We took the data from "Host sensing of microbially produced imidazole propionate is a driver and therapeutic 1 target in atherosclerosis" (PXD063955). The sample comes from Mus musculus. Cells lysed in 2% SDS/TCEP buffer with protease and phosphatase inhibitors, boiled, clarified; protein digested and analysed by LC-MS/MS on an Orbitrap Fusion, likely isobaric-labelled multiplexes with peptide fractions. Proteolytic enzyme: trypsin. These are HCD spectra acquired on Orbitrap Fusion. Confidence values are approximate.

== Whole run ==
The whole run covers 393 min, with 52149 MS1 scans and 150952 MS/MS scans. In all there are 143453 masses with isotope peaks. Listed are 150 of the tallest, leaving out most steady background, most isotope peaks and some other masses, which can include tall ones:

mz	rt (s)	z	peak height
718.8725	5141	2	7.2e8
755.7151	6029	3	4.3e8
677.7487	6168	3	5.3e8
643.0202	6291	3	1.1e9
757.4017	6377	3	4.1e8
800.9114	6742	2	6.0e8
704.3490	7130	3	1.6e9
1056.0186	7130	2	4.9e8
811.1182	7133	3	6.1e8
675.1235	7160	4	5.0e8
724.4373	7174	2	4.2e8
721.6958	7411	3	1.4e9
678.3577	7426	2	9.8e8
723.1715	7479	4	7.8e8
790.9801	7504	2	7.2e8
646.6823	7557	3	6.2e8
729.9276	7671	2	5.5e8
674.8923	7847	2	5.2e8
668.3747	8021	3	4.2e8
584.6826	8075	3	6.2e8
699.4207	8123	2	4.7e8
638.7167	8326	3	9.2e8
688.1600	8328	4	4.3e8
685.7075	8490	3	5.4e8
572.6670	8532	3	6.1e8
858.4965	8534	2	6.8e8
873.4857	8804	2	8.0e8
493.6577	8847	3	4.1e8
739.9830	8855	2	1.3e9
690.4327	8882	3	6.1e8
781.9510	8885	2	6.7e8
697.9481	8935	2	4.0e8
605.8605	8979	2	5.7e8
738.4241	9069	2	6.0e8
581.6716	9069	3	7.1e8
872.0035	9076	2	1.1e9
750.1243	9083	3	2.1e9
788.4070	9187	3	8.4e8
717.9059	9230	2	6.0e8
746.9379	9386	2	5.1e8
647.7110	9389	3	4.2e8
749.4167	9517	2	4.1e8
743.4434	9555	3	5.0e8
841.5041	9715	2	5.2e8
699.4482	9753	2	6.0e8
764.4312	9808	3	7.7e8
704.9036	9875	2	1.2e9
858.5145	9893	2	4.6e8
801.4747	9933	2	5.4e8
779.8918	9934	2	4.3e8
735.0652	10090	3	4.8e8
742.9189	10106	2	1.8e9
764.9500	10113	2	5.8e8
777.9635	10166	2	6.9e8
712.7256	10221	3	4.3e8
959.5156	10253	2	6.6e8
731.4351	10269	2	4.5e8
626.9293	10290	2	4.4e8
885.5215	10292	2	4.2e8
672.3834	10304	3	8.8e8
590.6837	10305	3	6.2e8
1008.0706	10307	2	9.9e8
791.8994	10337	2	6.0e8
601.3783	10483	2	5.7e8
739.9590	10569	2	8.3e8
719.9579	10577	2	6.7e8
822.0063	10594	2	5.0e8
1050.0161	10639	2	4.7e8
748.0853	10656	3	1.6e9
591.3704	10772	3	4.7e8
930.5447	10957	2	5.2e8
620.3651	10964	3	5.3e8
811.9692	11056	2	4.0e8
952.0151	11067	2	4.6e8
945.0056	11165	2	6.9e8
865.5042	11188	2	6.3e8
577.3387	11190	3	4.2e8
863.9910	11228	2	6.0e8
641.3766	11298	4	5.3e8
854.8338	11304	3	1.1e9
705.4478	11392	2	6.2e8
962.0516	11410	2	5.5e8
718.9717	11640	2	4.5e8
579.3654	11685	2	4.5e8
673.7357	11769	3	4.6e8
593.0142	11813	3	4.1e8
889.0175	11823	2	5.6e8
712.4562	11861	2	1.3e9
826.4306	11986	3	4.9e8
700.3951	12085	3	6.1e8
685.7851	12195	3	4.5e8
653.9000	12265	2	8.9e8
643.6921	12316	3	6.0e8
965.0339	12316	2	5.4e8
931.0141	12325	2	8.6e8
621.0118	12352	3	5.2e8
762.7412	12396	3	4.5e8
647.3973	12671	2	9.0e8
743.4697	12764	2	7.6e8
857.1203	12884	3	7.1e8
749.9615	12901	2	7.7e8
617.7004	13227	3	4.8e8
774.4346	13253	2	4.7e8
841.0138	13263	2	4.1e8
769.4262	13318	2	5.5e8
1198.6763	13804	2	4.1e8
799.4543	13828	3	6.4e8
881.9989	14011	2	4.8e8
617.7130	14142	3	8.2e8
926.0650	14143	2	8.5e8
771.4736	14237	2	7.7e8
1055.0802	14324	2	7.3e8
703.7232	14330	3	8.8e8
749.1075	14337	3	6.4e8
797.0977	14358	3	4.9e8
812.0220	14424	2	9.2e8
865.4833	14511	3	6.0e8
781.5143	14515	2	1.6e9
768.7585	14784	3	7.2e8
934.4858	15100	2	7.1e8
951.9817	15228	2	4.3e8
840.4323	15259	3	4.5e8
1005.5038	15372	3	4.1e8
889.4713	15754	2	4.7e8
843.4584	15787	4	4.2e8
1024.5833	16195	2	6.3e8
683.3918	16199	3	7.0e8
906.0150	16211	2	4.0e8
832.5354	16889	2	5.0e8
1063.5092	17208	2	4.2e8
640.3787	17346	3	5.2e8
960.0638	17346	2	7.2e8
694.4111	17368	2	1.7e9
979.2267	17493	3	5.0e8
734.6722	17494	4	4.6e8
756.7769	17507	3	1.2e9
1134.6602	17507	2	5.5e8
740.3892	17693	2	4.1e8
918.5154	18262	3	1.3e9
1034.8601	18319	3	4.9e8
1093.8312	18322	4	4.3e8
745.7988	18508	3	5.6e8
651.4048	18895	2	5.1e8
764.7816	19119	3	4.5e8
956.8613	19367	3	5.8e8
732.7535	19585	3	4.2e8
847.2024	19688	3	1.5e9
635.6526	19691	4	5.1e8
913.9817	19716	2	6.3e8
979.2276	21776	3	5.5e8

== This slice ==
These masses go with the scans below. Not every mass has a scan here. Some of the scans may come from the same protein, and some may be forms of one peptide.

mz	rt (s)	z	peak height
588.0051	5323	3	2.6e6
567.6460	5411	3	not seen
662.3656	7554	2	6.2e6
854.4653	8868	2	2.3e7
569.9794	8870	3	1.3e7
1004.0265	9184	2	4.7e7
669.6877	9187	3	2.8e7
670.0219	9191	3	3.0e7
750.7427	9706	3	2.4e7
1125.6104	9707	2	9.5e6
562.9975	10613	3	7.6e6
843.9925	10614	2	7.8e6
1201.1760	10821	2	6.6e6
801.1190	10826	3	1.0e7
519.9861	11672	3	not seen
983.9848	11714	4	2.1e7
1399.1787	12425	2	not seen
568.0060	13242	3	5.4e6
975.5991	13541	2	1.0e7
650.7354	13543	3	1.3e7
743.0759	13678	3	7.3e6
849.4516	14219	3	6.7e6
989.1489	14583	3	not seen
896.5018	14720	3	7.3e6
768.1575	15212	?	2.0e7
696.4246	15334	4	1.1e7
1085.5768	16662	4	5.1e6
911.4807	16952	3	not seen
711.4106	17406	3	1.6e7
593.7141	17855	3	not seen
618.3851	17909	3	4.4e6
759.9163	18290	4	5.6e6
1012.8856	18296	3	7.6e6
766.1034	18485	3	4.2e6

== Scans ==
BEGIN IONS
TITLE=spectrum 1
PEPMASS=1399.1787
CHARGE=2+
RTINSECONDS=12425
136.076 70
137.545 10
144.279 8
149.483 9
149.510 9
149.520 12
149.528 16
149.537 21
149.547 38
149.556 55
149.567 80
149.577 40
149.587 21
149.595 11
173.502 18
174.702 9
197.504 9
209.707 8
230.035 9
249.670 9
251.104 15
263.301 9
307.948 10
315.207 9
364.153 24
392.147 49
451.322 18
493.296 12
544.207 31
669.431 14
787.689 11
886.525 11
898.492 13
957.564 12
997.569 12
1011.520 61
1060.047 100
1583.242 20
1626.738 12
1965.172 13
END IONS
Marked peaks: y1 +K[TMTpro] at 451.322, y3 +AF at 669.431, y5 +ND at 898.492, y6 +V at 997.569, y20++ at 1011.520, y21++ +P at 1060.047, b3 +[Acetyl]-ADY at 392.147, a3 at 364.153, Y immonium at 136.076
Candidates, best first:
  [Acetyl]-ADYSTVPPPSSGSAGGGGGGVVNDAFK[TMTpro]: probable, 90%

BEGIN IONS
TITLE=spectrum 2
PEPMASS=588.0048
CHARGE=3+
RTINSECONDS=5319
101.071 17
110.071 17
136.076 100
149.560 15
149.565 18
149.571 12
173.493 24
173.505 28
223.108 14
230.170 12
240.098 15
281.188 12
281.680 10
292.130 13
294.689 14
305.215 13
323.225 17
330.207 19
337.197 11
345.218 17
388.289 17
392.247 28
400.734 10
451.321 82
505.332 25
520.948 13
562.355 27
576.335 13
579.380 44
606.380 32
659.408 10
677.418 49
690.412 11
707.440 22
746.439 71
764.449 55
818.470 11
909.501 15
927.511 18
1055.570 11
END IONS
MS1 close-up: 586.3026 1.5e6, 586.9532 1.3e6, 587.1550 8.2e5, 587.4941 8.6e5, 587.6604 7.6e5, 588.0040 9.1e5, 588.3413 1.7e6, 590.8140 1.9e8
Marked peaks: y1 +K[TMTpro] at 451.321, y2 +Q at 579.380, y3 +Q at 707.440, b1 +[TMTpro]-S at 392.247, b2 +I at 505.332, b3 +T at 606.380, b4 +A at 677.418, b5 +S at 764.449, b6 +Y at 927.511, b7 +Q at 1055.570, y2-NH3 at 562.355, y2-NH3++ at 281.680, y3-NH3 at 690.412, y4-NH3 at 818.470, b4-H2O at 659.408, b5-H2O at 746.439, b6-H2O at 909.501, int(YQ) at 292.130, Q immonium at 101.071, Y immonium at 136.076, whole tag at 305.215
Candidates, best first:
  [TMTpro]-SITASYQQQK[TMTpro]: secure, 99%

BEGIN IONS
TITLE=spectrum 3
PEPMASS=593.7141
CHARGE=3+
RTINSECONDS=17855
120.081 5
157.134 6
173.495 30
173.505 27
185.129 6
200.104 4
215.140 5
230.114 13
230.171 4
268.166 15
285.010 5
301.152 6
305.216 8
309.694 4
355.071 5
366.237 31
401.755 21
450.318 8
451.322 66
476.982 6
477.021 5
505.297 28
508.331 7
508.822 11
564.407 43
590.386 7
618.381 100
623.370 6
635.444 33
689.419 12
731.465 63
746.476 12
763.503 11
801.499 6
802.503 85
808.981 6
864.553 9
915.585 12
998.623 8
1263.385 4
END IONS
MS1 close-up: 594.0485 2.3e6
Marked peaks: y1 +K[TMTpro] at 451.322, y2 +L at 564.407, y3 +A at 635.444, y4 +Q at 763.503, y5 +T at 864.553, b2 +[TMTpro]-AE at 505.297, b3 +L at 618.381, b4 +I at 731.465, b5 +A at 802.503, b6 +L at 915.585, y4-NH3 at 746.476, b7-H2O at 998.623, a3 at 590.386, int(IA-CO) at 157.134, int(IA) at 185.129, int(QA) at 200.104, int(LT) at 215.140, int(TQ) at 230.114, int(TQA) at 301.152, whole tag at 305.216
Candidates, best first:
  [TMTpro]-AELIALTQALK[TMTpro]: secure, 99%

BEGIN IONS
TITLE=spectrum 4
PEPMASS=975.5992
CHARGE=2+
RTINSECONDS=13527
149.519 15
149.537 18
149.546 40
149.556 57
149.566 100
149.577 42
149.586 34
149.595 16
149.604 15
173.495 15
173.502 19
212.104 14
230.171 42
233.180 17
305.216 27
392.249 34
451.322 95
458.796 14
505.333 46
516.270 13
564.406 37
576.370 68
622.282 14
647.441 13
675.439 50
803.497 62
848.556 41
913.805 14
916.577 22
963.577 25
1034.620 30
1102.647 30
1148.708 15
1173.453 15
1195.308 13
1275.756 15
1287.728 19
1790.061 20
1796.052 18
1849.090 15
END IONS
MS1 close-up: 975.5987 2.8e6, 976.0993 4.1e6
Marked peaks: y1 +K[TMTpro] at 451.322, y2 +L at 564.406, y5 +GQV at 848.556, y6 +D at 963.577, y7 +A at 1034.620, y9 +QL at 1275.756, b1 +[TMTpro]-S at 392.249, b2 +L at 505.333, b3 +A at 576.370, b4 +V at 675.439, b5 +Q at 803.497, b6 +L at 916.577, b8 +AD at 1102.647, b10 +GQ at 1287.728, a4 at 647.441, whole tag at 305.216
Candidates, best first:
  [TMTpro]-SLAVQLADGQVLK[TMTpro]: secure, 99%

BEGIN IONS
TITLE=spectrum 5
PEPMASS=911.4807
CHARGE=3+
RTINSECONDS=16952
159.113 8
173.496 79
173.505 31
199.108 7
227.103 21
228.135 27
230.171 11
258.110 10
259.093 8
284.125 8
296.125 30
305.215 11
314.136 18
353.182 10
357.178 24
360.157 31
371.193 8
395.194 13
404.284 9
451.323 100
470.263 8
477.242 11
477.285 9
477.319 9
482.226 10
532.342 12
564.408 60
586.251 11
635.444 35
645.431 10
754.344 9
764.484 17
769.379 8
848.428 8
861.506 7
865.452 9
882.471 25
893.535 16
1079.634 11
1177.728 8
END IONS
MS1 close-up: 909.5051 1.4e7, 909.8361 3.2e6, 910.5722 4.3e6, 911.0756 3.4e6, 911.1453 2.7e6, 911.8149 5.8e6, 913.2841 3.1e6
Marked peaks: y1 +K[TMTpro] at 451.323, y2 +L at 564.408, y3 +A at 635.444, y4 +E at 764.484, y5 +E at 893.535, y7 +SV at 1079.634, b2 +VQ at 228.135, b3 +E at 357.178, b4 +L at 470.263, b7 +QGN at 769.379, b8 +L at 882.471, b8-NH3 at 865.452, int(PE-CO) at 199.108, int(PE) at 227.103, int(QE) at 258.110, int(EE) at 259.093, int(PES-H2O) at 296.125, int(PES) at 314.136, int(QEL-H2O) at 353.182, int(PFD) at 360.157, int(QEL) at 371.193, int(PFDPE) at 586.251, whole tag at 305.215
Candidates, best first:
  VQELQGNLPFDPESVSVEEALK[TMTpro]: secure, 99%

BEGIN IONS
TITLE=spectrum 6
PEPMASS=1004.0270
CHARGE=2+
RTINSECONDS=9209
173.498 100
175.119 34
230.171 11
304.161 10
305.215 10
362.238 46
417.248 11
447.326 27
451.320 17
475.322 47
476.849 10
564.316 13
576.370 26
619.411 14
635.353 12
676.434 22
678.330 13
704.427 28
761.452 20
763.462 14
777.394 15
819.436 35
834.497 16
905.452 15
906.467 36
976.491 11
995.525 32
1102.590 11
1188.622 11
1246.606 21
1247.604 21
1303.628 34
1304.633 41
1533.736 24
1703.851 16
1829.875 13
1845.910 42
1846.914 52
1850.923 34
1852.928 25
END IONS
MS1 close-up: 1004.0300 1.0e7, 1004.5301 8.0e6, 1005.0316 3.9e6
Marked peaks: y1 +R at 175.119, y2 +E at 304.161, y3 +L at 417.248, y4 +F at 564.316, y5 +A at 635.353, y7 +PS at 819.436, y8 +S at 906.467, y11 +PNE at 1246.606, y12 +G at 1303.628, b1 +[TMTpro]-G at 362.238, b2 +I at 475.322, b3 +T at 576.370, b4 +Q at 704.427, b5 +G at 761.452, b9 at 1188.622, a2 at 447.326, prec-NH3++ at 995.525, whole tag at 305.215, y11 iso1 at 1247.604, y12 iso1 at 1304.633
Candidates, best first:
  [TMTpro]-GITQGPNESPSAFLER: secure, 99%
Another precursor seems to contribute: [TMTpro]-EDEVQAGDTTVEDQVGTVASGPAK[TMTpro] (3+, m/z 1004.52): y1 at 451.320, y3 at 619.411, y4 at 676.434, b3 at 678.330, y5 at 763.462, b4 at 777.394, y6 at 834.497, b5 at 905.452, b6 at 976.491

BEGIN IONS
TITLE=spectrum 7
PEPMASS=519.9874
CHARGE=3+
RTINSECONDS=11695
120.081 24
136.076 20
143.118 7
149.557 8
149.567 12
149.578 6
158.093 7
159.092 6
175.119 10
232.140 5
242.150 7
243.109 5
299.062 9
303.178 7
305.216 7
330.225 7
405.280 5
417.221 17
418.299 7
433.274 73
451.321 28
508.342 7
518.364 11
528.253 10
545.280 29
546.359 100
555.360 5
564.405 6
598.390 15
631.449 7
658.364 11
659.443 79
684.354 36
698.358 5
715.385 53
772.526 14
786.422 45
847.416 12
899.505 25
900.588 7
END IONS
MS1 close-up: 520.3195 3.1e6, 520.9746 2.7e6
Marked peaks: y1 +R at 175.119, y2 +G at 232.140, y3 +A at 303.178, y4 +N at 417.221, y5 +Q at 545.280, y6 +L at 658.364, y7 +G at 715.385, y8 +A at 786.422, y9 +L at 899.505, b1 +[TMTpro]-Q at 433.274, b2 +L at 546.359, b3 +L at 659.443, b4 +L at 772.526, b6 +AG at 900.588, y1-NH3 at 158.093, y5-NH3 at 528.253, y7-NH3 at 698.358, a1 at 405.280, a2 at 518.364, a3 at 631.449, int(LQ) at 242.150, int(QN) at 243.109, whole tag at 305.216
Candidates, best first:
  [TMTpro]-QLLLAGLQNAGR: secure, 99%

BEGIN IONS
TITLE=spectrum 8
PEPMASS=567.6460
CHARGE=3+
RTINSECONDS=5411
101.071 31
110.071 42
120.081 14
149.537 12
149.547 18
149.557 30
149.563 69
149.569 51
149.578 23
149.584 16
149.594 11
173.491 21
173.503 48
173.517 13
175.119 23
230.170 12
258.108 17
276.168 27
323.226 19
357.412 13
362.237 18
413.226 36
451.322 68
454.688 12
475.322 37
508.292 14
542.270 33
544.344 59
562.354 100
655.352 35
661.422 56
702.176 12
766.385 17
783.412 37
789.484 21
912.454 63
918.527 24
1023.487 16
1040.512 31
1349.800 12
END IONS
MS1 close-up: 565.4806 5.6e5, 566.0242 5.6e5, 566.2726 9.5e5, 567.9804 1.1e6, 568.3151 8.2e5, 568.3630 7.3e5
Marked peaks: y1 +R at 175.119, y2 +T at 276.168, y3 +H at 413.226, y4 +E at 542.270, y5 +L at 655.352, y6 +Q at 783.412, y7 +E at 912.454, y8 +Q at 1040.512, b1 +[TMTpro]-G at 362.237, b2 +L at 475.322, b3 +S at 562.354, b4 +V at 661.422, b5 +Q at 789.484, b6 +E at 918.527, y6-NH3 at 766.385, y8-NH3 at 1023.487, b3-H2O at 544.344, int(QE) at 258.108, Q immonium at 101.071, H immonium at 110.071
Candidates, best first:
  [TMTpro]-GLSVQEQLEHTR: secure, 99%

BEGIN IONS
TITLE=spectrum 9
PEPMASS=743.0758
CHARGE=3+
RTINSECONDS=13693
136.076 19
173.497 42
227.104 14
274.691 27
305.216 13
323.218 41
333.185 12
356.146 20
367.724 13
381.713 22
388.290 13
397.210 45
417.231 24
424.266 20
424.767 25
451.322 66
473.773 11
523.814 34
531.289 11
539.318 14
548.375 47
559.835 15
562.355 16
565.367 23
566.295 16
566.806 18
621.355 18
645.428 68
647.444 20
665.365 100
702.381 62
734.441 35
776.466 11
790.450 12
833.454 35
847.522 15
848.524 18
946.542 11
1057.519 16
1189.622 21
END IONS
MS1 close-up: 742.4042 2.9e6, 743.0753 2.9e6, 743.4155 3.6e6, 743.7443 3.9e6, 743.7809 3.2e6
Marked peaks: y1 +K[TMTpro] at 451.322, y2 +P at 548.375, y2++ at 274.691, y3 +P at 645.428, y3++ at 323.218, y4 +M at 776.466, b2 +[TMTpro]-TC[Carbamidomethyl] at 566.295, b3 +V at 665.365, b5 +PA at 833.454, b6 +L at 946.542, b9 +DAG at 1189.622, int(PALD) at 397.210, Y immonium at 136.076, whole tag at 305.216
Candidates, best first:
  [TMTpro]-TC[Carbamidomethyl]VPALDAGVYMPPK[TMTpro]: secure, 99%

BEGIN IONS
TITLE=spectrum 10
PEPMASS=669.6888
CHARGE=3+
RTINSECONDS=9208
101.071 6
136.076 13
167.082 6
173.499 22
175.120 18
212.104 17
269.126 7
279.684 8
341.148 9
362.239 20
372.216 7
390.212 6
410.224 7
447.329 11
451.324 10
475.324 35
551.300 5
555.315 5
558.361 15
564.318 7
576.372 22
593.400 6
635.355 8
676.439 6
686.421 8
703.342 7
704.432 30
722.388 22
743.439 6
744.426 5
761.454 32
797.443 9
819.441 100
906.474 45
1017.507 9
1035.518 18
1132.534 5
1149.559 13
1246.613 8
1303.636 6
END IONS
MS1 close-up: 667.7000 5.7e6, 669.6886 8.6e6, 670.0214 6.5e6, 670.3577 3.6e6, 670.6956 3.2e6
The same neutral mass as scan 6, at another charge and at about the same time. Shared peaks include that scan's b5, y1, y4, y5, y7, y8, y11 and y12.
Marked peaks: y1 +R at 175.120, y4 +FLE at 564.318, y5 +A at 635.355, y6 +S at 722.388, y7 +P at 819.441, y7++ at 410.224, y8 +S at 906.474, y9 +E at 1035.518, y10 +N at 1149.559, y11 +P at 1246.613, y12 +G at 1303.636, b1 +[TMTpro]-G at 362.239, b2 +I at 475.324, b3 +T at 576.372, b4 +Q at 704.432, b5 +G at 761.454, y9-H2O at 1017.507, y10-NH3 at 1132.534, b3-H2O at 558.361, b4-H2O at 686.421, b5-H2O at 743.439, b5-NH3 at 744.426, a2 at 447.329, a4 at 676.439, int(PN) at 212.104, int(GPN) at 269.126, int(PNE) at 341.148, Q immonium at 101.071
Candidates, best first:
  [TMTpro]-GITQGPNESPSAFLER: secure, 99%

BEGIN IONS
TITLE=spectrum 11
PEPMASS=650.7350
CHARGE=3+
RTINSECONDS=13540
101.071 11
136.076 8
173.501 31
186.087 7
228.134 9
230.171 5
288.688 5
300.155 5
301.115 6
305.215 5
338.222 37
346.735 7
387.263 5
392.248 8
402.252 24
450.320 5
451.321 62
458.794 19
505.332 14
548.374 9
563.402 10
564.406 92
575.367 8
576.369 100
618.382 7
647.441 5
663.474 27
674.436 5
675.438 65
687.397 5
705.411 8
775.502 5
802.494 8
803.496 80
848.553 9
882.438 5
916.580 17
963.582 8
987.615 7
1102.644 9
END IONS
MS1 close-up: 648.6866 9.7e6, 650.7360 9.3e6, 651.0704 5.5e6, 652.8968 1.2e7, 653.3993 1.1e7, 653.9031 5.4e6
The same neutral mass as scan 4, in a different charge state and at about the same time. Shared peaks include scan 4's b4, b5, b6, b8, y1, y2, y5 and y6.
Marked peaks: y1 +K[TMTpro] at 451.321, y2 +L at 564.406, y3 +V at 663.474, y5 +GQ at 848.553, y6 +D at 963.582, b1 +[TMTpro]-S at 392.248, b2 +L at 505.332, b3 +A at 576.369, b4 +V at 675.438, b5 +Q at 803.496, b6 +L at 916.580, b7 +A at 987.615, b8 +D at 1102.644, a3 at 548.374, a4 at 647.441, a5 at 775.502, int(GQ) at 186.087, int(VQ) at 228.134, int(LAD) at 300.155, int(DGQ) at 301.115, Q immonium at 101.071, whole tag at 305.215
Candidates, best first:
  [TMTpro]-SLAVQLADGQVLK[TMTpro]: secure, 99%

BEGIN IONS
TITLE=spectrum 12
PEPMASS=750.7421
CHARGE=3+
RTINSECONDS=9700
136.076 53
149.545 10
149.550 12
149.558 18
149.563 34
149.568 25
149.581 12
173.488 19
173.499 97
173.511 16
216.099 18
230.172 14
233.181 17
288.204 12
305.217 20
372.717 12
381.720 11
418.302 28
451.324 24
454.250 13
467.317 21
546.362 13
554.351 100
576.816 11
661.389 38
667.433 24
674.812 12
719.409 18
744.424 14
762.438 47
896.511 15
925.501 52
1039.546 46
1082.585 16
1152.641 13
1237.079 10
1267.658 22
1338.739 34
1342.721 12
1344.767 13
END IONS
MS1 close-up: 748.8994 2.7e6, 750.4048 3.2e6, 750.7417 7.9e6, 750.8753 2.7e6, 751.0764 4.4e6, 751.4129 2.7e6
Marked peaks: y2 +LR at 288.204, y7 at 925.501, y8 +N at 1039.546, y9 +I at 1152.641, y9++ at 576.816, b2 +[TMTpro]-QI at 546.362, b3 +D at 661.389, y7-H2O++ at 454.250, whole tag at 305.217
Candidates, best first:
  [TMTpro]-QIDSVNHINLFFTELR: probable, 90%

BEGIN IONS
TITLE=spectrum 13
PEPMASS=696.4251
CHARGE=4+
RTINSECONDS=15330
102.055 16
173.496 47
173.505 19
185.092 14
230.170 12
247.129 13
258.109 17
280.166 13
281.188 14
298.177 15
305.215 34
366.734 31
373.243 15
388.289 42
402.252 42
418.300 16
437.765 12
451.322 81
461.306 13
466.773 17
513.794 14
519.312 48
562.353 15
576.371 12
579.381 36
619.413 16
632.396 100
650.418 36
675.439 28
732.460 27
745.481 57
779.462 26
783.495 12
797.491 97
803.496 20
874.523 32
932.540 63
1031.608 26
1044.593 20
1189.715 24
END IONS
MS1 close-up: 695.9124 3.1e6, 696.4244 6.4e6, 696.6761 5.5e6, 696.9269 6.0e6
Marked peaks: y1 +K[TMTpro] at 451.322, y2 +Q at 579.381, y3 +A at 650.418, y4 +E at 779.462, y8 at 1189.715, b2 +[TMTpro]-VD at 519.312, b3 +I at 632.396, b4 +I at 745.481, b5 +E at 874.523, b9++ at 797.491, y2-NH3 at 562.353, b7-H2O at 1044.593, int(PS) at 185.092, int(PSI-H2O) at 280.166, int(PSI) at 298.177, int(SVK[TMTpro]) at 619.413, E immonium at 102.055, whole tag at 305.215
Candidates, best first:
  [TMTpro]-VDIIETSVK[TMTpro]PSILEAQK[TMTpro]: secure, 99%

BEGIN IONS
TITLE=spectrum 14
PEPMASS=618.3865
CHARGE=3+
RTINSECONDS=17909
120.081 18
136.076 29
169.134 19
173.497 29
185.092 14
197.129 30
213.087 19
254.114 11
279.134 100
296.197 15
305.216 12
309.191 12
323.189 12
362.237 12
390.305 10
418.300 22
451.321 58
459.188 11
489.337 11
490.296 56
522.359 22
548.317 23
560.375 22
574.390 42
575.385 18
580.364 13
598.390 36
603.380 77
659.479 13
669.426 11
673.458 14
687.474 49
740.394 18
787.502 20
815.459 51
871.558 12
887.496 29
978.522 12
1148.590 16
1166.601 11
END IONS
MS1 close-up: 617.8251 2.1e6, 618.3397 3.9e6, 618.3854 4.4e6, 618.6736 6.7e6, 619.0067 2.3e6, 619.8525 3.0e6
Marked peaks: y1 +K[TMTpro] at 451.321, y2 +F at 598.390, b1 +[TMTpro]-I at 418.300, b3 +VG at 574.390, b4 +I at 687.474, b6 +PS at 871.558, a1 at 390.305, a4 at 659.479, F immonium at 120.081, whole tag at 305.216
Candidates, best first:
  [TMTpro]-IVGIPSPSSLFK[TMTpro]: secure, 99%
Another precursor seems to contribute: [TMTpro]-LAALNPESNTSGLDIFAK[TMTpro] (4+, m/z 618.10): b2 at 489.337, y2 at 522.359, b3 at 560.375, y3 at 669.426, b4 at 673.458, b5 at 787.502

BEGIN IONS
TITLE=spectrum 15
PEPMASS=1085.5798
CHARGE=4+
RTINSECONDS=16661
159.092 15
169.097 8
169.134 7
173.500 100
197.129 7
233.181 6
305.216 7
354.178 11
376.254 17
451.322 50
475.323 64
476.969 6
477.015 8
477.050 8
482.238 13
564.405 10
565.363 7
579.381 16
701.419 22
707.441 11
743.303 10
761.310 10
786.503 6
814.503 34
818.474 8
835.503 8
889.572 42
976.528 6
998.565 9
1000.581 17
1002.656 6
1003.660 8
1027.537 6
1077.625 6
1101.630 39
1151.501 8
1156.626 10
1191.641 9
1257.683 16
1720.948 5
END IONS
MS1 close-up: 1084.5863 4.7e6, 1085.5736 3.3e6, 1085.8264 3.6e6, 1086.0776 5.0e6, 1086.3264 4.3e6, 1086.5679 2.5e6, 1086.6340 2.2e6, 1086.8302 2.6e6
Relative to scan 2, this peptide measures about 2577.30 Da heavier. Recurring here: that scan's y1, y2 and y3.
Marked peaks: y1 +K[TMTpro] at 451.322, y2 +Q at 579.381, y3 +Q at 707.441, y4 +Q at 835.503, y5 +Y at 998.565, y7 +AS at 1156.626, y8 +T at 1257.683, b1 +[TMTpro]-A at 376.254, b2 +V at 475.323, b4 +PE at 701.419, b5 +I at 814.503, b6 +W at 1000.581, b7 +T at 1101.630, y4-NH3 at 818.474, y17-H2O++ at 1027.537, a5 at 786.503, int(PA) at 169.097, int(VP-CO) at 169.134, int(VP) at 197.129, int(PAGQ) at 354.178, int(PAGQQ) at 482.238, W immonium at 159.092, whole tag at 305.216
Candidates, best first:
  [TMTpro]-AVPEIWTPAGQQSSTTPVLGPSSTANSITASYQQQK[TMTpro]: probable, 90%

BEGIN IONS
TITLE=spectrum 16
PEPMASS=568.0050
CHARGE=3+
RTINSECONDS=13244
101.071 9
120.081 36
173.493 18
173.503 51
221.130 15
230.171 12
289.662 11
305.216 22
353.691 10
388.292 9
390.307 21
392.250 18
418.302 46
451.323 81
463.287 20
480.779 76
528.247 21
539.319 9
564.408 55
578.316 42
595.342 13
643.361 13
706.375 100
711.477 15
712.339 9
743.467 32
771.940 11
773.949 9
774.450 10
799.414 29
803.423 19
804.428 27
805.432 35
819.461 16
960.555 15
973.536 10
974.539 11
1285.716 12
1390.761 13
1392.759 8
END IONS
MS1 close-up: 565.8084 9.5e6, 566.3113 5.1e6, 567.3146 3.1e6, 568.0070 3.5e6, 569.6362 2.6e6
Marked peaks: y1 +K[TMTpro] at 451.323, y2 +L at 564.408, y3 +F at 711.477, b1 +[TMTpro]-S at 392.250, b2 +A at 463.287, b3 +D at 578.316, b4 +Q at 706.375, b5 +L at 819.461, b7-H2O at 973.536, Q immonium at 101.071, F immonium at 120.081, whole tag at 305.216, b7-H2O iso1 at 974.539
Candidates, best first:
  [TMTpro]-SADQLATFLK[TMTpro]: secure, 99%

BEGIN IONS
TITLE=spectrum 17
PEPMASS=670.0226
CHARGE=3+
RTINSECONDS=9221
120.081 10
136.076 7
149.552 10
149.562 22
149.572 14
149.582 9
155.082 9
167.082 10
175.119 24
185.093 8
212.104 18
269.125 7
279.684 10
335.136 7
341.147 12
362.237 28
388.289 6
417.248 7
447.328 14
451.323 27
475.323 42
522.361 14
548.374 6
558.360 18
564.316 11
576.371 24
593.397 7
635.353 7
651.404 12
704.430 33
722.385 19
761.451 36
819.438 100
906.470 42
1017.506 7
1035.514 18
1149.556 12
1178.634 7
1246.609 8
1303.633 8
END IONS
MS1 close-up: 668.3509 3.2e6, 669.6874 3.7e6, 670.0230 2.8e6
Marked peaks: y1 +R at 175.119, y3 +LE at 417.248, y4 +F at 564.316, y5 +A at 635.353, y6 +S at 722.385, y7 +P at 819.438, y8 +S at 906.470, y9 +E at 1035.514, y10 +N at 1149.556, y11 +P at 1246.609, y12 +G at 1303.633, b1 +[TMTpro]-G at 362.237, b2 +I at 475.323, b3 +T at 576.371, b4 +Q at 704.430, b5 +G at 761.451, y9-H2O at 1017.506, b3-H2O at 558.360, a2 at 447.328, a3 at 548.374, int(GP) at 155.082, int(SP-H2O) at 167.082, int(SP) at 185.093, int(PN) at 212.104, int(GPN) at 269.125, int(PNE) at 341.147, F immonium at 120.081
Candidates, best first:
  [TMTpro]-GITQGPNESPSAFLER as its M+1 isotope: probable, 90%

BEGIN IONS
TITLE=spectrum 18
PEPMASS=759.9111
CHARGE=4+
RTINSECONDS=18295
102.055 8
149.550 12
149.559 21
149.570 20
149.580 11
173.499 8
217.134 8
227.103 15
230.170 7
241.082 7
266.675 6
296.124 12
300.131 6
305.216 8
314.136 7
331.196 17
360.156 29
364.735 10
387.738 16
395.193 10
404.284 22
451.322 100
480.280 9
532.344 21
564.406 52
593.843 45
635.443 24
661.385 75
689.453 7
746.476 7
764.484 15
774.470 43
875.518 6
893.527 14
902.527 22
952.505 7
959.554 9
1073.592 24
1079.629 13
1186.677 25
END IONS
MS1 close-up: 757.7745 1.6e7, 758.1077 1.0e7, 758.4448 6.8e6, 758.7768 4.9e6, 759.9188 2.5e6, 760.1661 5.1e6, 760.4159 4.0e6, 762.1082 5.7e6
Relative to scan 5, the neutral mass is about 304.20 Da heavier. Shared peaks include that scan's y1, y2, y3, y4, y5 and y7. Shifted by that mass: that scan's b2 to 532.344, b3 to 661.385, b4 to 774.470, b7 to 1073.592, b8 to 1186.677.
Marked peaks: y1 +K[TMTpro] at 451.322, y2 +L at 564.406, y3 +A at 635.443, y4 +E at 764.484, y5 +E at 893.527, y7 +SV at 1079.629, b1 +[TMTpro]-V at 404.284, b2 +Q at 532.344, b3 +E at 661.385, b4 +L at 774.470, b5 +Q at 902.527, b6 +G at 959.554, b7 +N at 1073.592, b8 +L at 1186.677, y4-H2O at 746.476, y5-H2O at 875.518, int(PE) at 227.103, int(PES-H2O) at 296.124, int(QGN) at 300.131, int(PES) at 314.136, int(PFD) at 360.156, E immonium at 102.055, whole tag at 305.216
Candidates, best first:
  [TMTpro]-VQELQGNLPFDPESVSVEEALK[TMTpro]: probable, 90%

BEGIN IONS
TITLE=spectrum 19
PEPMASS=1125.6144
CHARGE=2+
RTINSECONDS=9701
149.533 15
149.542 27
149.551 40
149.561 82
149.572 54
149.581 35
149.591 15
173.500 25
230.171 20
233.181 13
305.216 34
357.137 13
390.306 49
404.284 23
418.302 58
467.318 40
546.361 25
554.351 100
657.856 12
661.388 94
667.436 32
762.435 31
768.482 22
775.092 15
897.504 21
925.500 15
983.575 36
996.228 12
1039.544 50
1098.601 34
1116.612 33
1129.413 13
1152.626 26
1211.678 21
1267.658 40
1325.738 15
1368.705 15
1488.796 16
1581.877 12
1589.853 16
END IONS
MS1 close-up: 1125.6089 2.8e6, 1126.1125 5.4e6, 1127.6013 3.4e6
Same neutral mass as scan 12, in a different charge state and at about the same time. The peaks in common include that scan's b2, b3, y7, y8 and y9.
Marked peaks: y7 at 925.500, y8 +N at 1039.544, y9 +I at 1152.626, y13 at 1589.853, b2 +[TMTpro]-QI at 546.361, b3 +D at 661.388, b7 at 1098.601, b8 +I at 1211.678, b9 +N at 1325.738, prec-H2O++ at 1116.612, whole tag at 305.216
Candidates, best first:
  [TMTpro]-QIDSVNHINLFFTELR: probable, 90%

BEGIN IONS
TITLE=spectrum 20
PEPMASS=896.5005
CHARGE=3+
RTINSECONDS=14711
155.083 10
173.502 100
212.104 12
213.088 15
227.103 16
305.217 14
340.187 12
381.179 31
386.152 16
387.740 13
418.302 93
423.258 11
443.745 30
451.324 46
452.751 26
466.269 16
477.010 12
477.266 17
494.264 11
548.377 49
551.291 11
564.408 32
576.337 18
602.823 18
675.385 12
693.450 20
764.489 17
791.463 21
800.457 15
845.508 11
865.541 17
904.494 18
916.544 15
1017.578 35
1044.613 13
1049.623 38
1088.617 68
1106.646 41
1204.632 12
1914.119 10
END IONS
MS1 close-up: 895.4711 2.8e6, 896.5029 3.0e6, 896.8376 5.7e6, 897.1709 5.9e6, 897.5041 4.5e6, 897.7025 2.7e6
Marked peaks: y1 +K[TMTpro] at 451.324, y2 +L at 564.408, y3 +E at 693.450, y4 +A at 764.489, y5 +T at 865.541, y7 +PS at 1049.623, y8 +G at 1106.646, y13++ at 800.457, b1 +[TMTpro]-L at 418.302, b3 +PC[Carbamidomethyl] at 675.385, b5 +QT at 904.494, b6 +L at 1017.578, b7 +A at 1088.617, int(PG) at 155.083, int(PE) at 227.103, int(PEL) at 340.187, int(PGPE) at 381.179, int(PC[Carbamidomethyl]Q) at 386.152, int(PGPEL) at 494.264, whole tag at 305.217
Candidates, best first:
  [TMTpro]-LPC[Carbamidomethyl]QTLAPGPELGPSTAELK[TMTpro]: secure, 99%
Another precursor seems to contribute: [TMTpro]-VQIEAAQC[Carbamidomethyl]PDVVVAQIDPK[TMTpro] (3+, m/z 896.84): y2 at 548.377, b5 at 845.508, b6 at 916.544, b7 at 1044.613, b8 at 1204.632

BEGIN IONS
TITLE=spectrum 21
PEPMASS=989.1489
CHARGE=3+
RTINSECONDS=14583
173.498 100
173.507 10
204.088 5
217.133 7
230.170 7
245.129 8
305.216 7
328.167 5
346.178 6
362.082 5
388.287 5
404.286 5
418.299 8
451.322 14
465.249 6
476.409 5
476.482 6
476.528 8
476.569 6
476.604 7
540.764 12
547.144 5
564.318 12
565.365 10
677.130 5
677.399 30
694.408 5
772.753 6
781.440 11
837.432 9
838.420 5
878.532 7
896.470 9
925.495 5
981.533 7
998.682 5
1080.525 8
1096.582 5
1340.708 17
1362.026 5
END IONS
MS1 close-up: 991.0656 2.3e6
Marked peaks: y1 +K[TMTpro] at 451.322, y2 +N at 565.365, y3 +E at 694.408, y4 +S at 781.440, y5 +D at 896.470, y7 +TV at 1096.582, y9 +PF at 1340.708, b1 +[TMTpro]-C[Carbamidomethyl] at 465.249, b2 +V at 564.318, b3 +I at 677.399, b4 +C[Carbamidomethyl] at 837.432, b6 +NE at 1080.525, int(PFT-H2O) at 328.167, int(PFT) at 346.178, whole tag at 305.216
Candidates, best first:
  [TMTpro]-C[Carbamidomethyl]VIC[Carbamidomethyl]NEC[Carbamidomethyl]LDGVPFTVDSENK[TMTpro] as its M+1 isotope: secure, 99%

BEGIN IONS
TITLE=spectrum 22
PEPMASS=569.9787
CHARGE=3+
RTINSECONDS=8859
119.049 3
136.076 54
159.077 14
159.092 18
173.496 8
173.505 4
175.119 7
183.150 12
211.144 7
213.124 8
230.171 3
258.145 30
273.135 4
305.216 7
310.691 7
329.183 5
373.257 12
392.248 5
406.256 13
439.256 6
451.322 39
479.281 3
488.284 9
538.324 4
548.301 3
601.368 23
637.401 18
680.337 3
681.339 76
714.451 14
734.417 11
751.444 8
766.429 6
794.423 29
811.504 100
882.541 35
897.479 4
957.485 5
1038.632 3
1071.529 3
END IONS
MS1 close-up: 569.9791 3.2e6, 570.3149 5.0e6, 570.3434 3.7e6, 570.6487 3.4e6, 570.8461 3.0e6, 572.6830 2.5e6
Marked peaks: y1 +K[TMTpro] at 451.322, y2 +W at 637.401, y3 +N at 751.444, b1 +[TMTpro]-S at 392.248, b2 +S at 479.281, b4 +SD at 681.339, b5 +L at 794.423, b6 +Y at 957.485, b7 +N at 1071.529, y2-NH3++ at 310.691, y3-NH3 at 734.417, y4-NH3 at 897.479, b3-H2O at 548.301, a5 at 766.429, Y immonium at 136.076, W immonium at 159.092, whole tag at 305.216
Candidates, best first:
  [TMTpro]-SSSDLYNWK[TMTpro]: secure, 99%

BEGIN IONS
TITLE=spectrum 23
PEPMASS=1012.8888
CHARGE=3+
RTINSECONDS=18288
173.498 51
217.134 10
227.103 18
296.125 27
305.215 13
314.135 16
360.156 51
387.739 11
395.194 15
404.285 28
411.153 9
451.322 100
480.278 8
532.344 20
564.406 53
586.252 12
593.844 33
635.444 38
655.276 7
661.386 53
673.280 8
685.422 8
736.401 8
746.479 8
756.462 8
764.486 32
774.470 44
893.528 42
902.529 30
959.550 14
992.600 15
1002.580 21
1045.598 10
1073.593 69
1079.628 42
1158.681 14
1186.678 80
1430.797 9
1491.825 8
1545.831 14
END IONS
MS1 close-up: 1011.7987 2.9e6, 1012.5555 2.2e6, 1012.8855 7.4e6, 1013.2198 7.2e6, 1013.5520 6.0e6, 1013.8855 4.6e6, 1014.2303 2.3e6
Same neutral mass as scan 18, at another charge and at about the same time. The peaks in common include that scan's b7, b8, y1, y2, y3, y4, y5 and y7.
Marked peaks: y1 +K[TMTpro] at 451.322, y2 +L at 564.406, y3 +A at 635.444, y4 +E at 764.486, y5 +E at 893.528, y6 +V at 992.600, y7 +S at 1079.628, y11 at 1491.825, b1 +[TMTpro]-V at 404.285, b2 +Q at 532.344, b3 +E at 661.386, b4 +L at 774.470, b5 +Q at 902.529, b6 +G at 959.550, b7 +N at 1073.593, b8 +L at 1186.678, b10 +PF at 1430.797, b11 +D at 1545.831, y4-H2O at 746.479, b4-H2O at 756.462, a7 at 1045.598, a8 at 1158.681, int(PE) at 227.103, int(PES-H2O) at 296.125, int(PES) at 314.135, int(PFD) at 360.156, int(PFDPE) at 586.252, int(PFDPES) at 673.280, whole tag at 305.215
Candidates, best first:
  [TMTpro]-VQELQGNLPFDPESVSVEEALK[TMTpro]: secure, 99%

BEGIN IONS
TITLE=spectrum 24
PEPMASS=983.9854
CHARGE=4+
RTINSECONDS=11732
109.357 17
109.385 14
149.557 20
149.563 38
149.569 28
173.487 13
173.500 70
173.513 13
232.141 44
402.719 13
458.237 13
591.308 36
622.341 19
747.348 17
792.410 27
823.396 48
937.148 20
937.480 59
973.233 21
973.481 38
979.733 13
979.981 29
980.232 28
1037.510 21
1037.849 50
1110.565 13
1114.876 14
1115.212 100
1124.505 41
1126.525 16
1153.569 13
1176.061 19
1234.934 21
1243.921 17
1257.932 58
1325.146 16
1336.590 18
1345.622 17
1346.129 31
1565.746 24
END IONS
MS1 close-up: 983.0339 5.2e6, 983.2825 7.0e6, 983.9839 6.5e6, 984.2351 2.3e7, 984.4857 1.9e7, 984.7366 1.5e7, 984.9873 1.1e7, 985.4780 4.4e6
Marked peaks: y2 +GR at 232.141, y4 +PE at 458.237, y7 +YTT at 823.396, y9 +WD at 1124.505, y11 +PD at 1336.590, y23++ at 1345.622, y29+++ at 1114.876, b3 +[TMTpro]-GND at 591.308, b5++ +GR at 402.719, b9++ at 622.341, b12++ +PNE at 792.410, b23+++ at 937.148, b25+++ +WD at 1037.510, prec-NH3++++ at 979.733, b23+++ iso1 at 937.480, prec-NH3++++ iso1 at 979.981, prec-NH3++++ iso2 at 980.232, b25+++ iso1 at 1037.849, y23++ iso1 at 1346.129
Candidates, best first:
  [TMTpro]-GNDGRPTQLPNEVNSAFPLERPDWDYTTPEGR: probable, 90%

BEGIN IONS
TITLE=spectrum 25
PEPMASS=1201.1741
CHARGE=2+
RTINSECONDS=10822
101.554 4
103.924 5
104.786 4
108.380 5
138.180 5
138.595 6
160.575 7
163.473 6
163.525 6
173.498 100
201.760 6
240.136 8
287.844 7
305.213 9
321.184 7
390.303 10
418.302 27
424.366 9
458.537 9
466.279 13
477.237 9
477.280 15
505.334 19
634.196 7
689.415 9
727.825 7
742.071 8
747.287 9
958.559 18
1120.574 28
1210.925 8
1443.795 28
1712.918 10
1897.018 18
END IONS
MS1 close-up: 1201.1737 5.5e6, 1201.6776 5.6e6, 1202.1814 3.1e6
Marked peaks: y4 at 466.279, y11 at 1120.574, y14 +PIL at 1443.795, y17 +PTA at 1712.918, y19 +PS at 1897.018, b1 +[TMTpro]-L at 418.302, b2 +S at 505.334, b4 +PS at 689.415, b7 +PTA at 958.559, a1 at 390.303, whole tag at 305.213
Candidates, best first:
  [TMTpro]-LSPSPTAPILPSGPSTQPPPR: probable, 90%

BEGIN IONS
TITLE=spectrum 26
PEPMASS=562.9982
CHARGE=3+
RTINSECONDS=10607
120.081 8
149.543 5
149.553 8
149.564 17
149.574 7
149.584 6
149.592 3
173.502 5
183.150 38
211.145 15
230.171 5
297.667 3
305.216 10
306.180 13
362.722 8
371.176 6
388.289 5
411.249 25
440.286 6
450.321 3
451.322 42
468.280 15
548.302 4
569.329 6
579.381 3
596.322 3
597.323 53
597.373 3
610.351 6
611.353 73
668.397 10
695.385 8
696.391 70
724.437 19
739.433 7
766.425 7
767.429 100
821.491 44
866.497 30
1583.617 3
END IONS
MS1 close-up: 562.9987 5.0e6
Marked peaks: y1 +K[TMTpro] at 451.322, y2 +C[Carbamidomethyl] at 611.353, y2++ at 306.180, y3 +L at 724.437, y3++ at 362.722, y4 +P at 821.491, y4++ at 411.249, b1 +[TMTpro]-Y at 468.280, b2 +E at 597.323, b3 +V at 696.391, b4 +A at 767.429, b5 +V at 866.497, y2-NH3++ at 297.667, a1 at 440.286, a2 at 569.329, a3 at 668.397, a4 at 739.433, int(PL-CO) at 183.150, int(PL) at 211.145, int(PLC[Carbamidomethyl]) at 371.176, whole tag at 305.216
Candidates, best first:
  [TMTpro]-YEVAVPLC[Carbamidomethyl]K[TMTpro]: secure, 99%

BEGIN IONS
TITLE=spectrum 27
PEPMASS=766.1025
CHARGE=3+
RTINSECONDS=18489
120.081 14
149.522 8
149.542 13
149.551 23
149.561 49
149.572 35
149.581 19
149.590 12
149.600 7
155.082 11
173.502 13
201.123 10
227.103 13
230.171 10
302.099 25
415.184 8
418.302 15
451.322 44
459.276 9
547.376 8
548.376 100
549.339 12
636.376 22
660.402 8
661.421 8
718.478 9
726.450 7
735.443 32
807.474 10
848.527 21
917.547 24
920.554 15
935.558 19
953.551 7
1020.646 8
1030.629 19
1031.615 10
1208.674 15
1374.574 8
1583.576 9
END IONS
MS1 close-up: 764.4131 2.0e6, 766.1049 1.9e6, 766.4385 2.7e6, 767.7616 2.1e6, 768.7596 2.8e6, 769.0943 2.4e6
Marked peaks: y1 +K[TMTpro] at 451.322, y2 +P at 548.376, y4 +GL at 718.478, y7 +PES at 1031.615, b1 +[TMTpro]-L at 418.302, b2 +M at 549.339, b3 +S at 636.376, b4 +V at 735.443, b5 +L at 848.527, b6 +S at 935.558, b8 +LC[Carbamidomethyl] at 1208.674, y6-NH3++ at 459.276, b6-H2O at 917.547, b7-H2O at 1030.629, int(GP) at 155.082, int(LS) at 201.123, int(PE) at 227.103
Candidates, best first:
  [TMTpro]-LMSVLSLC[Carbamidomethyl]GPESGLPK[TMTpro]: secure, 99%

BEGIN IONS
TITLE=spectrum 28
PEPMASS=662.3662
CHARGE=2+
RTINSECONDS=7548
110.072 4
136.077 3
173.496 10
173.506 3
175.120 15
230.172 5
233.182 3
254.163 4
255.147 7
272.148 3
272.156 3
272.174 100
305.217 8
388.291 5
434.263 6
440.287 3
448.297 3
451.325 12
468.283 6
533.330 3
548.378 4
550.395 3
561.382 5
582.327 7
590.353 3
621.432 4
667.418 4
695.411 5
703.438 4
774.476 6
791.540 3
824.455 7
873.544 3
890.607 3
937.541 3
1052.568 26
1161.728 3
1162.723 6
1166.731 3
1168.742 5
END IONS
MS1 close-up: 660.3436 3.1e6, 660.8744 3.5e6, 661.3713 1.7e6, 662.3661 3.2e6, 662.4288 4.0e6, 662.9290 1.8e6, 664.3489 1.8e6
Marked peaks: y1 +R at 175.120, y2 +P at 272.174, b1 +[TMTpro]-Y at 468.283, b2 +N at 582.327, b3 +I at 695.411, b4 +E at 824.455, b5 +L at 937.541, b6 +D at 1052.568, y2-H2O at 254.163, y2-NH3 at 255.147, a1 at 440.287, a3 at 667.418, Y immonium at 136.077, whole tag at 305.217
Candidates, best first:
  [TMTpro]-YNIELDPR: secure, 99%
Another precursor seems to contribute: [TMTpro]-EVGLAVK[TMTpro] (2+, m/z 662.43): y1 at 451.325, b2 at 533.330, y2 at 550.395, b3 at 590.353, y3 at 621.432, b4 at 703.438, b5 at 774.476, y5 at 791.540, b6 at 873.544, y6 at 890.607

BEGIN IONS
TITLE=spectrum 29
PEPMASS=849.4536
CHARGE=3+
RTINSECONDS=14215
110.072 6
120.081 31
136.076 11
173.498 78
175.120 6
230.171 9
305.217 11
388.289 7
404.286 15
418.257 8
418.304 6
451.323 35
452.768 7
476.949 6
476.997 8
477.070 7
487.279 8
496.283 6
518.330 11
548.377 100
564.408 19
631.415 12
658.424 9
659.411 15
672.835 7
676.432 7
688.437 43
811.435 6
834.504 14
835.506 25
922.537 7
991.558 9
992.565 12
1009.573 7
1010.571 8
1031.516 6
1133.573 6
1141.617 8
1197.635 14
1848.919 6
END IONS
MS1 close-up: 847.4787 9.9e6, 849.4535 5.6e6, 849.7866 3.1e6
Marked peaks: y1 +K[TMTpro] at 451.323, y2 +P at 548.377, y3 +Q at 676.432, y5 +SA at 834.504, b1 +[TMTpro]-V at 404.286, b2 +N at 518.330, b3 +L at 631.415, b4 +G at 688.437, b5 +F at 835.506, b6 +S at 922.537, b7 +S at 1009.573, b9 +MG at 1197.635, y3-H2O at 658.424, y3-NH3 at 659.411, b7-H2O at 991.558, F immonium at 120.081, whole tag at 305.217, b7 iso1 at 1010.571
Candidates, best first:
  [TMTpro]-VNLGFSSMGLEN[Deamidated]GTSAQPK[TMTpro]: probable, 85%

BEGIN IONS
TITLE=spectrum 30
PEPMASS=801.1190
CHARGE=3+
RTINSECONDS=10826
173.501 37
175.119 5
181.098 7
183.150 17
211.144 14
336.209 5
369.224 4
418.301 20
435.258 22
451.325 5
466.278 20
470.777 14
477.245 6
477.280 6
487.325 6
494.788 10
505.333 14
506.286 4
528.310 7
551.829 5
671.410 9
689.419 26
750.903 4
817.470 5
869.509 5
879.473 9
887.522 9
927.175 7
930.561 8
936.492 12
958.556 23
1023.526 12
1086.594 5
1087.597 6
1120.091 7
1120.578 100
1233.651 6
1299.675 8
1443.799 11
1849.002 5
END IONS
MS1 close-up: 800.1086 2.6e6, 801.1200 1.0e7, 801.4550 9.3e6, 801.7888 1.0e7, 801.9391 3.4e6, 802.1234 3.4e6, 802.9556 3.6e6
The same neutral mass as scan 25, in a different charge state and at about the same time. Recurring here: that scan's b1, b2, b4, b7, y4, y11 and y14.
Marked peaks: y1 +R at 175.119, y3 +PP at 369.224, y4 +P at 466.278, y8 at 879.473, y9 +G at 936.492, y10 +S at 1023.526, y11 +P at 1120.578, y14 +PIL at 1443.799, b1 +[TMTpro]-L at 418.301, b2 +S at 505.333, b4 +PS at 689.419, b6 +PT at 887.522, b7 +A at 958.556, b2-H2O at 487.325, b4-H2O at 671.410, b6-H2O at 869.509, a7 at 930.561, int(PI-CO) at 183.150, int(PI) at 211.144
Candidates, best first:
  [TMTpro]-LSPSPTAPILPSGPSTQPPPR: secure, 99%

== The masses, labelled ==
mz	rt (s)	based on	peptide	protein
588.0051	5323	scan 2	[TMTpro]-SITASYQQQK[TMTpro]	Elp1
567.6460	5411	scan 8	[TMTpro]-GLSVQEQLEHTR	Chd2
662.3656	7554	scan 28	[TMTpro]-YNIELDPR	Csnk2a1
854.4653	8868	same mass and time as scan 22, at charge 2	[TMTpro]-SSSDLYNWK[TMTpro]	Gag-Pol polyprotein (Q1KYL9)
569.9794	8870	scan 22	[TMTpro]-SSSDLYNWK[TMTpro]	Gag-Pol polyprotein (Q1KYL9)
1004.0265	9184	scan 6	[TMTpro]-GITQGPNESPSAFLER	Gag-Pol polyprotein (Q1KYL9)
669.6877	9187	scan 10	[TMTpro]-GITQGPNESPSAFLER	Gag-Pol polyprotein (Q1KYL9)
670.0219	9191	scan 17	[TMTpro]-GITQGPNESPSAFLER as its M+1 isotope	Gag-Pol polyprotein (Q1KYL9)
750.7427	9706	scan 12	[TMTpro]-QIDSVNHINLFFTELR	Elp1
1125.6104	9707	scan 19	[TMTpro]-QIDSVNHINLFFTELR	Elp1
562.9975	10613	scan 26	[TMTpro]-YEVAVPLC[Carbamidomethyl]K[TMTpro]	Klc2 (or a close relative)
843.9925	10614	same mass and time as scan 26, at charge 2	[TMTpro]-YEVAVPLC[Carbamidomethyl]K[TMTpro]	Klc2 (or a close relative)
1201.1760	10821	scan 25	[TMTpro]-LSPSPTAPILPSGPSTQPPPR	Gag-Pol polyprotein (Q1KYL9)
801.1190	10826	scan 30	[TMTpro]-LSPSPTAPILPSGPSTQPPPR	Gag-Pol polyprotein (Q1KYL9)
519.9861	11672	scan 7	[TMTpro]-QLLLAGLQNAGR	Gag-Pol polyprotein (Q1KYL9)
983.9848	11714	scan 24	[TMTpro]-GNDGRPTQLPNEVNSAFPLERPDWDYTTPEGR	Gag-Pol polyprotein (Q1KYL9)
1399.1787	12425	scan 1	[Acetyl]-ADYSTVPPPSSGSAGGGGGGVVNDAFK[TMTpro]	Fubp1
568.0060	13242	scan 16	[TMTpro]-SADQLATFLK[TMTpro]	Fryl
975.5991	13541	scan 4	[TMTpro]-SLAVQLADGQVLK[TMTpro]	Elp1
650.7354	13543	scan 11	[TMTpro]-SLAVQLADGQVLK[TMTpro]	Elp1
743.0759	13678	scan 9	[TMTpro]-TC[Carbamidomethyl]VPALDAGVYMPPK[TMTpro]	Elp1
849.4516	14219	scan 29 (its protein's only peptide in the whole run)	[TMTpro]-VNLGFSSMGLEN[Deamidated]GTSAQPK[TMTpro]	Limd1 (rests on one peptide)
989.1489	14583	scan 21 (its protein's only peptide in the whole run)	[TMTpro]-C[Carbamidomethyl]VIC[Carbamidomethyl]NEC[Carbamidomethyl]LDGVPFTVDSENK[TMTpro] as its M+1 isotope	Limd1 (rests on one peptide)
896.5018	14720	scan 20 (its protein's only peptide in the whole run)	[TMTpro]-LPC[Carbamidomethyl]QTLAPGPELGPSTAELK[TMTpro]	Limd1 (rests on one peptide)
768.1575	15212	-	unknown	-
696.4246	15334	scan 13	[TMTpro]-VDIIETSVK[TMTpro]PSILEAQK[TMTpro]	Elp1
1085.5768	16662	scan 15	[TMTpro]-AVPEIWTPAGQQSSTTPVLGPSSTANSITASYQQQK[TMTpro]	Elp1
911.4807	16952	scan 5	VQELQGNLPFDPESVSVEEALK[TMTpro]	Elp1
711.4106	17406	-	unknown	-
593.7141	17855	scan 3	[TMTpro]-AELIALTQALK[TMTpro]	Gag-Pol polyprotein (Q1KYL9)
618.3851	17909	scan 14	[TMTpro]-IVGIPSPSSLFK[TMTpro]	Fryl
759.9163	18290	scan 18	[TMTpro]-VQELQGNLPFDPESVSVEEALK[TMTpro]	Elp1
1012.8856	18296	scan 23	[TMTpro]-VQELQGNLPFDPESVSVEEALK[TMTpro]	Elp1
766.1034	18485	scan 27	[TMTpro]-LMSVLSLC[Carbamidomethyl]GPESGLPK[TMTpro]	Fryl

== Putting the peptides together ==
- Scans 2, 4, 5, 9, 11, 12, 13, 15, 18, 19 and 23: 7 peptides of Elongator complex protein 1 (Elp1, Q7TT37). These scans cover residues 569-581, 774-789, 859-880, 1103-1119 and 1270-1320 of its 1333 residues.
- Scans 3, 6, 7, 10, 17, 22, 24, 25 and 30: 6 peptides of Gag-Pol polyprotein (Q1KYL9). These scans cover residues 105-125, 230-238, 295-326, 334-345, 355-370 and 1219-1229 of its 1734 residues.
- Scans 14, 16 and 27: 3 peptides of FRY like transcription coactivator (Fryl, F8VQ05). These scans cover residues 909-920, 1781-1790 and 2363-2378 of its 3007 residues.
- Scans 20, 21 and 29: 3 peptides of LIM domain-containing protein 1 (Limd1, Q9QXD8). These scans cover residues 267-285, 421-440 and 555-574 of its 668 residues.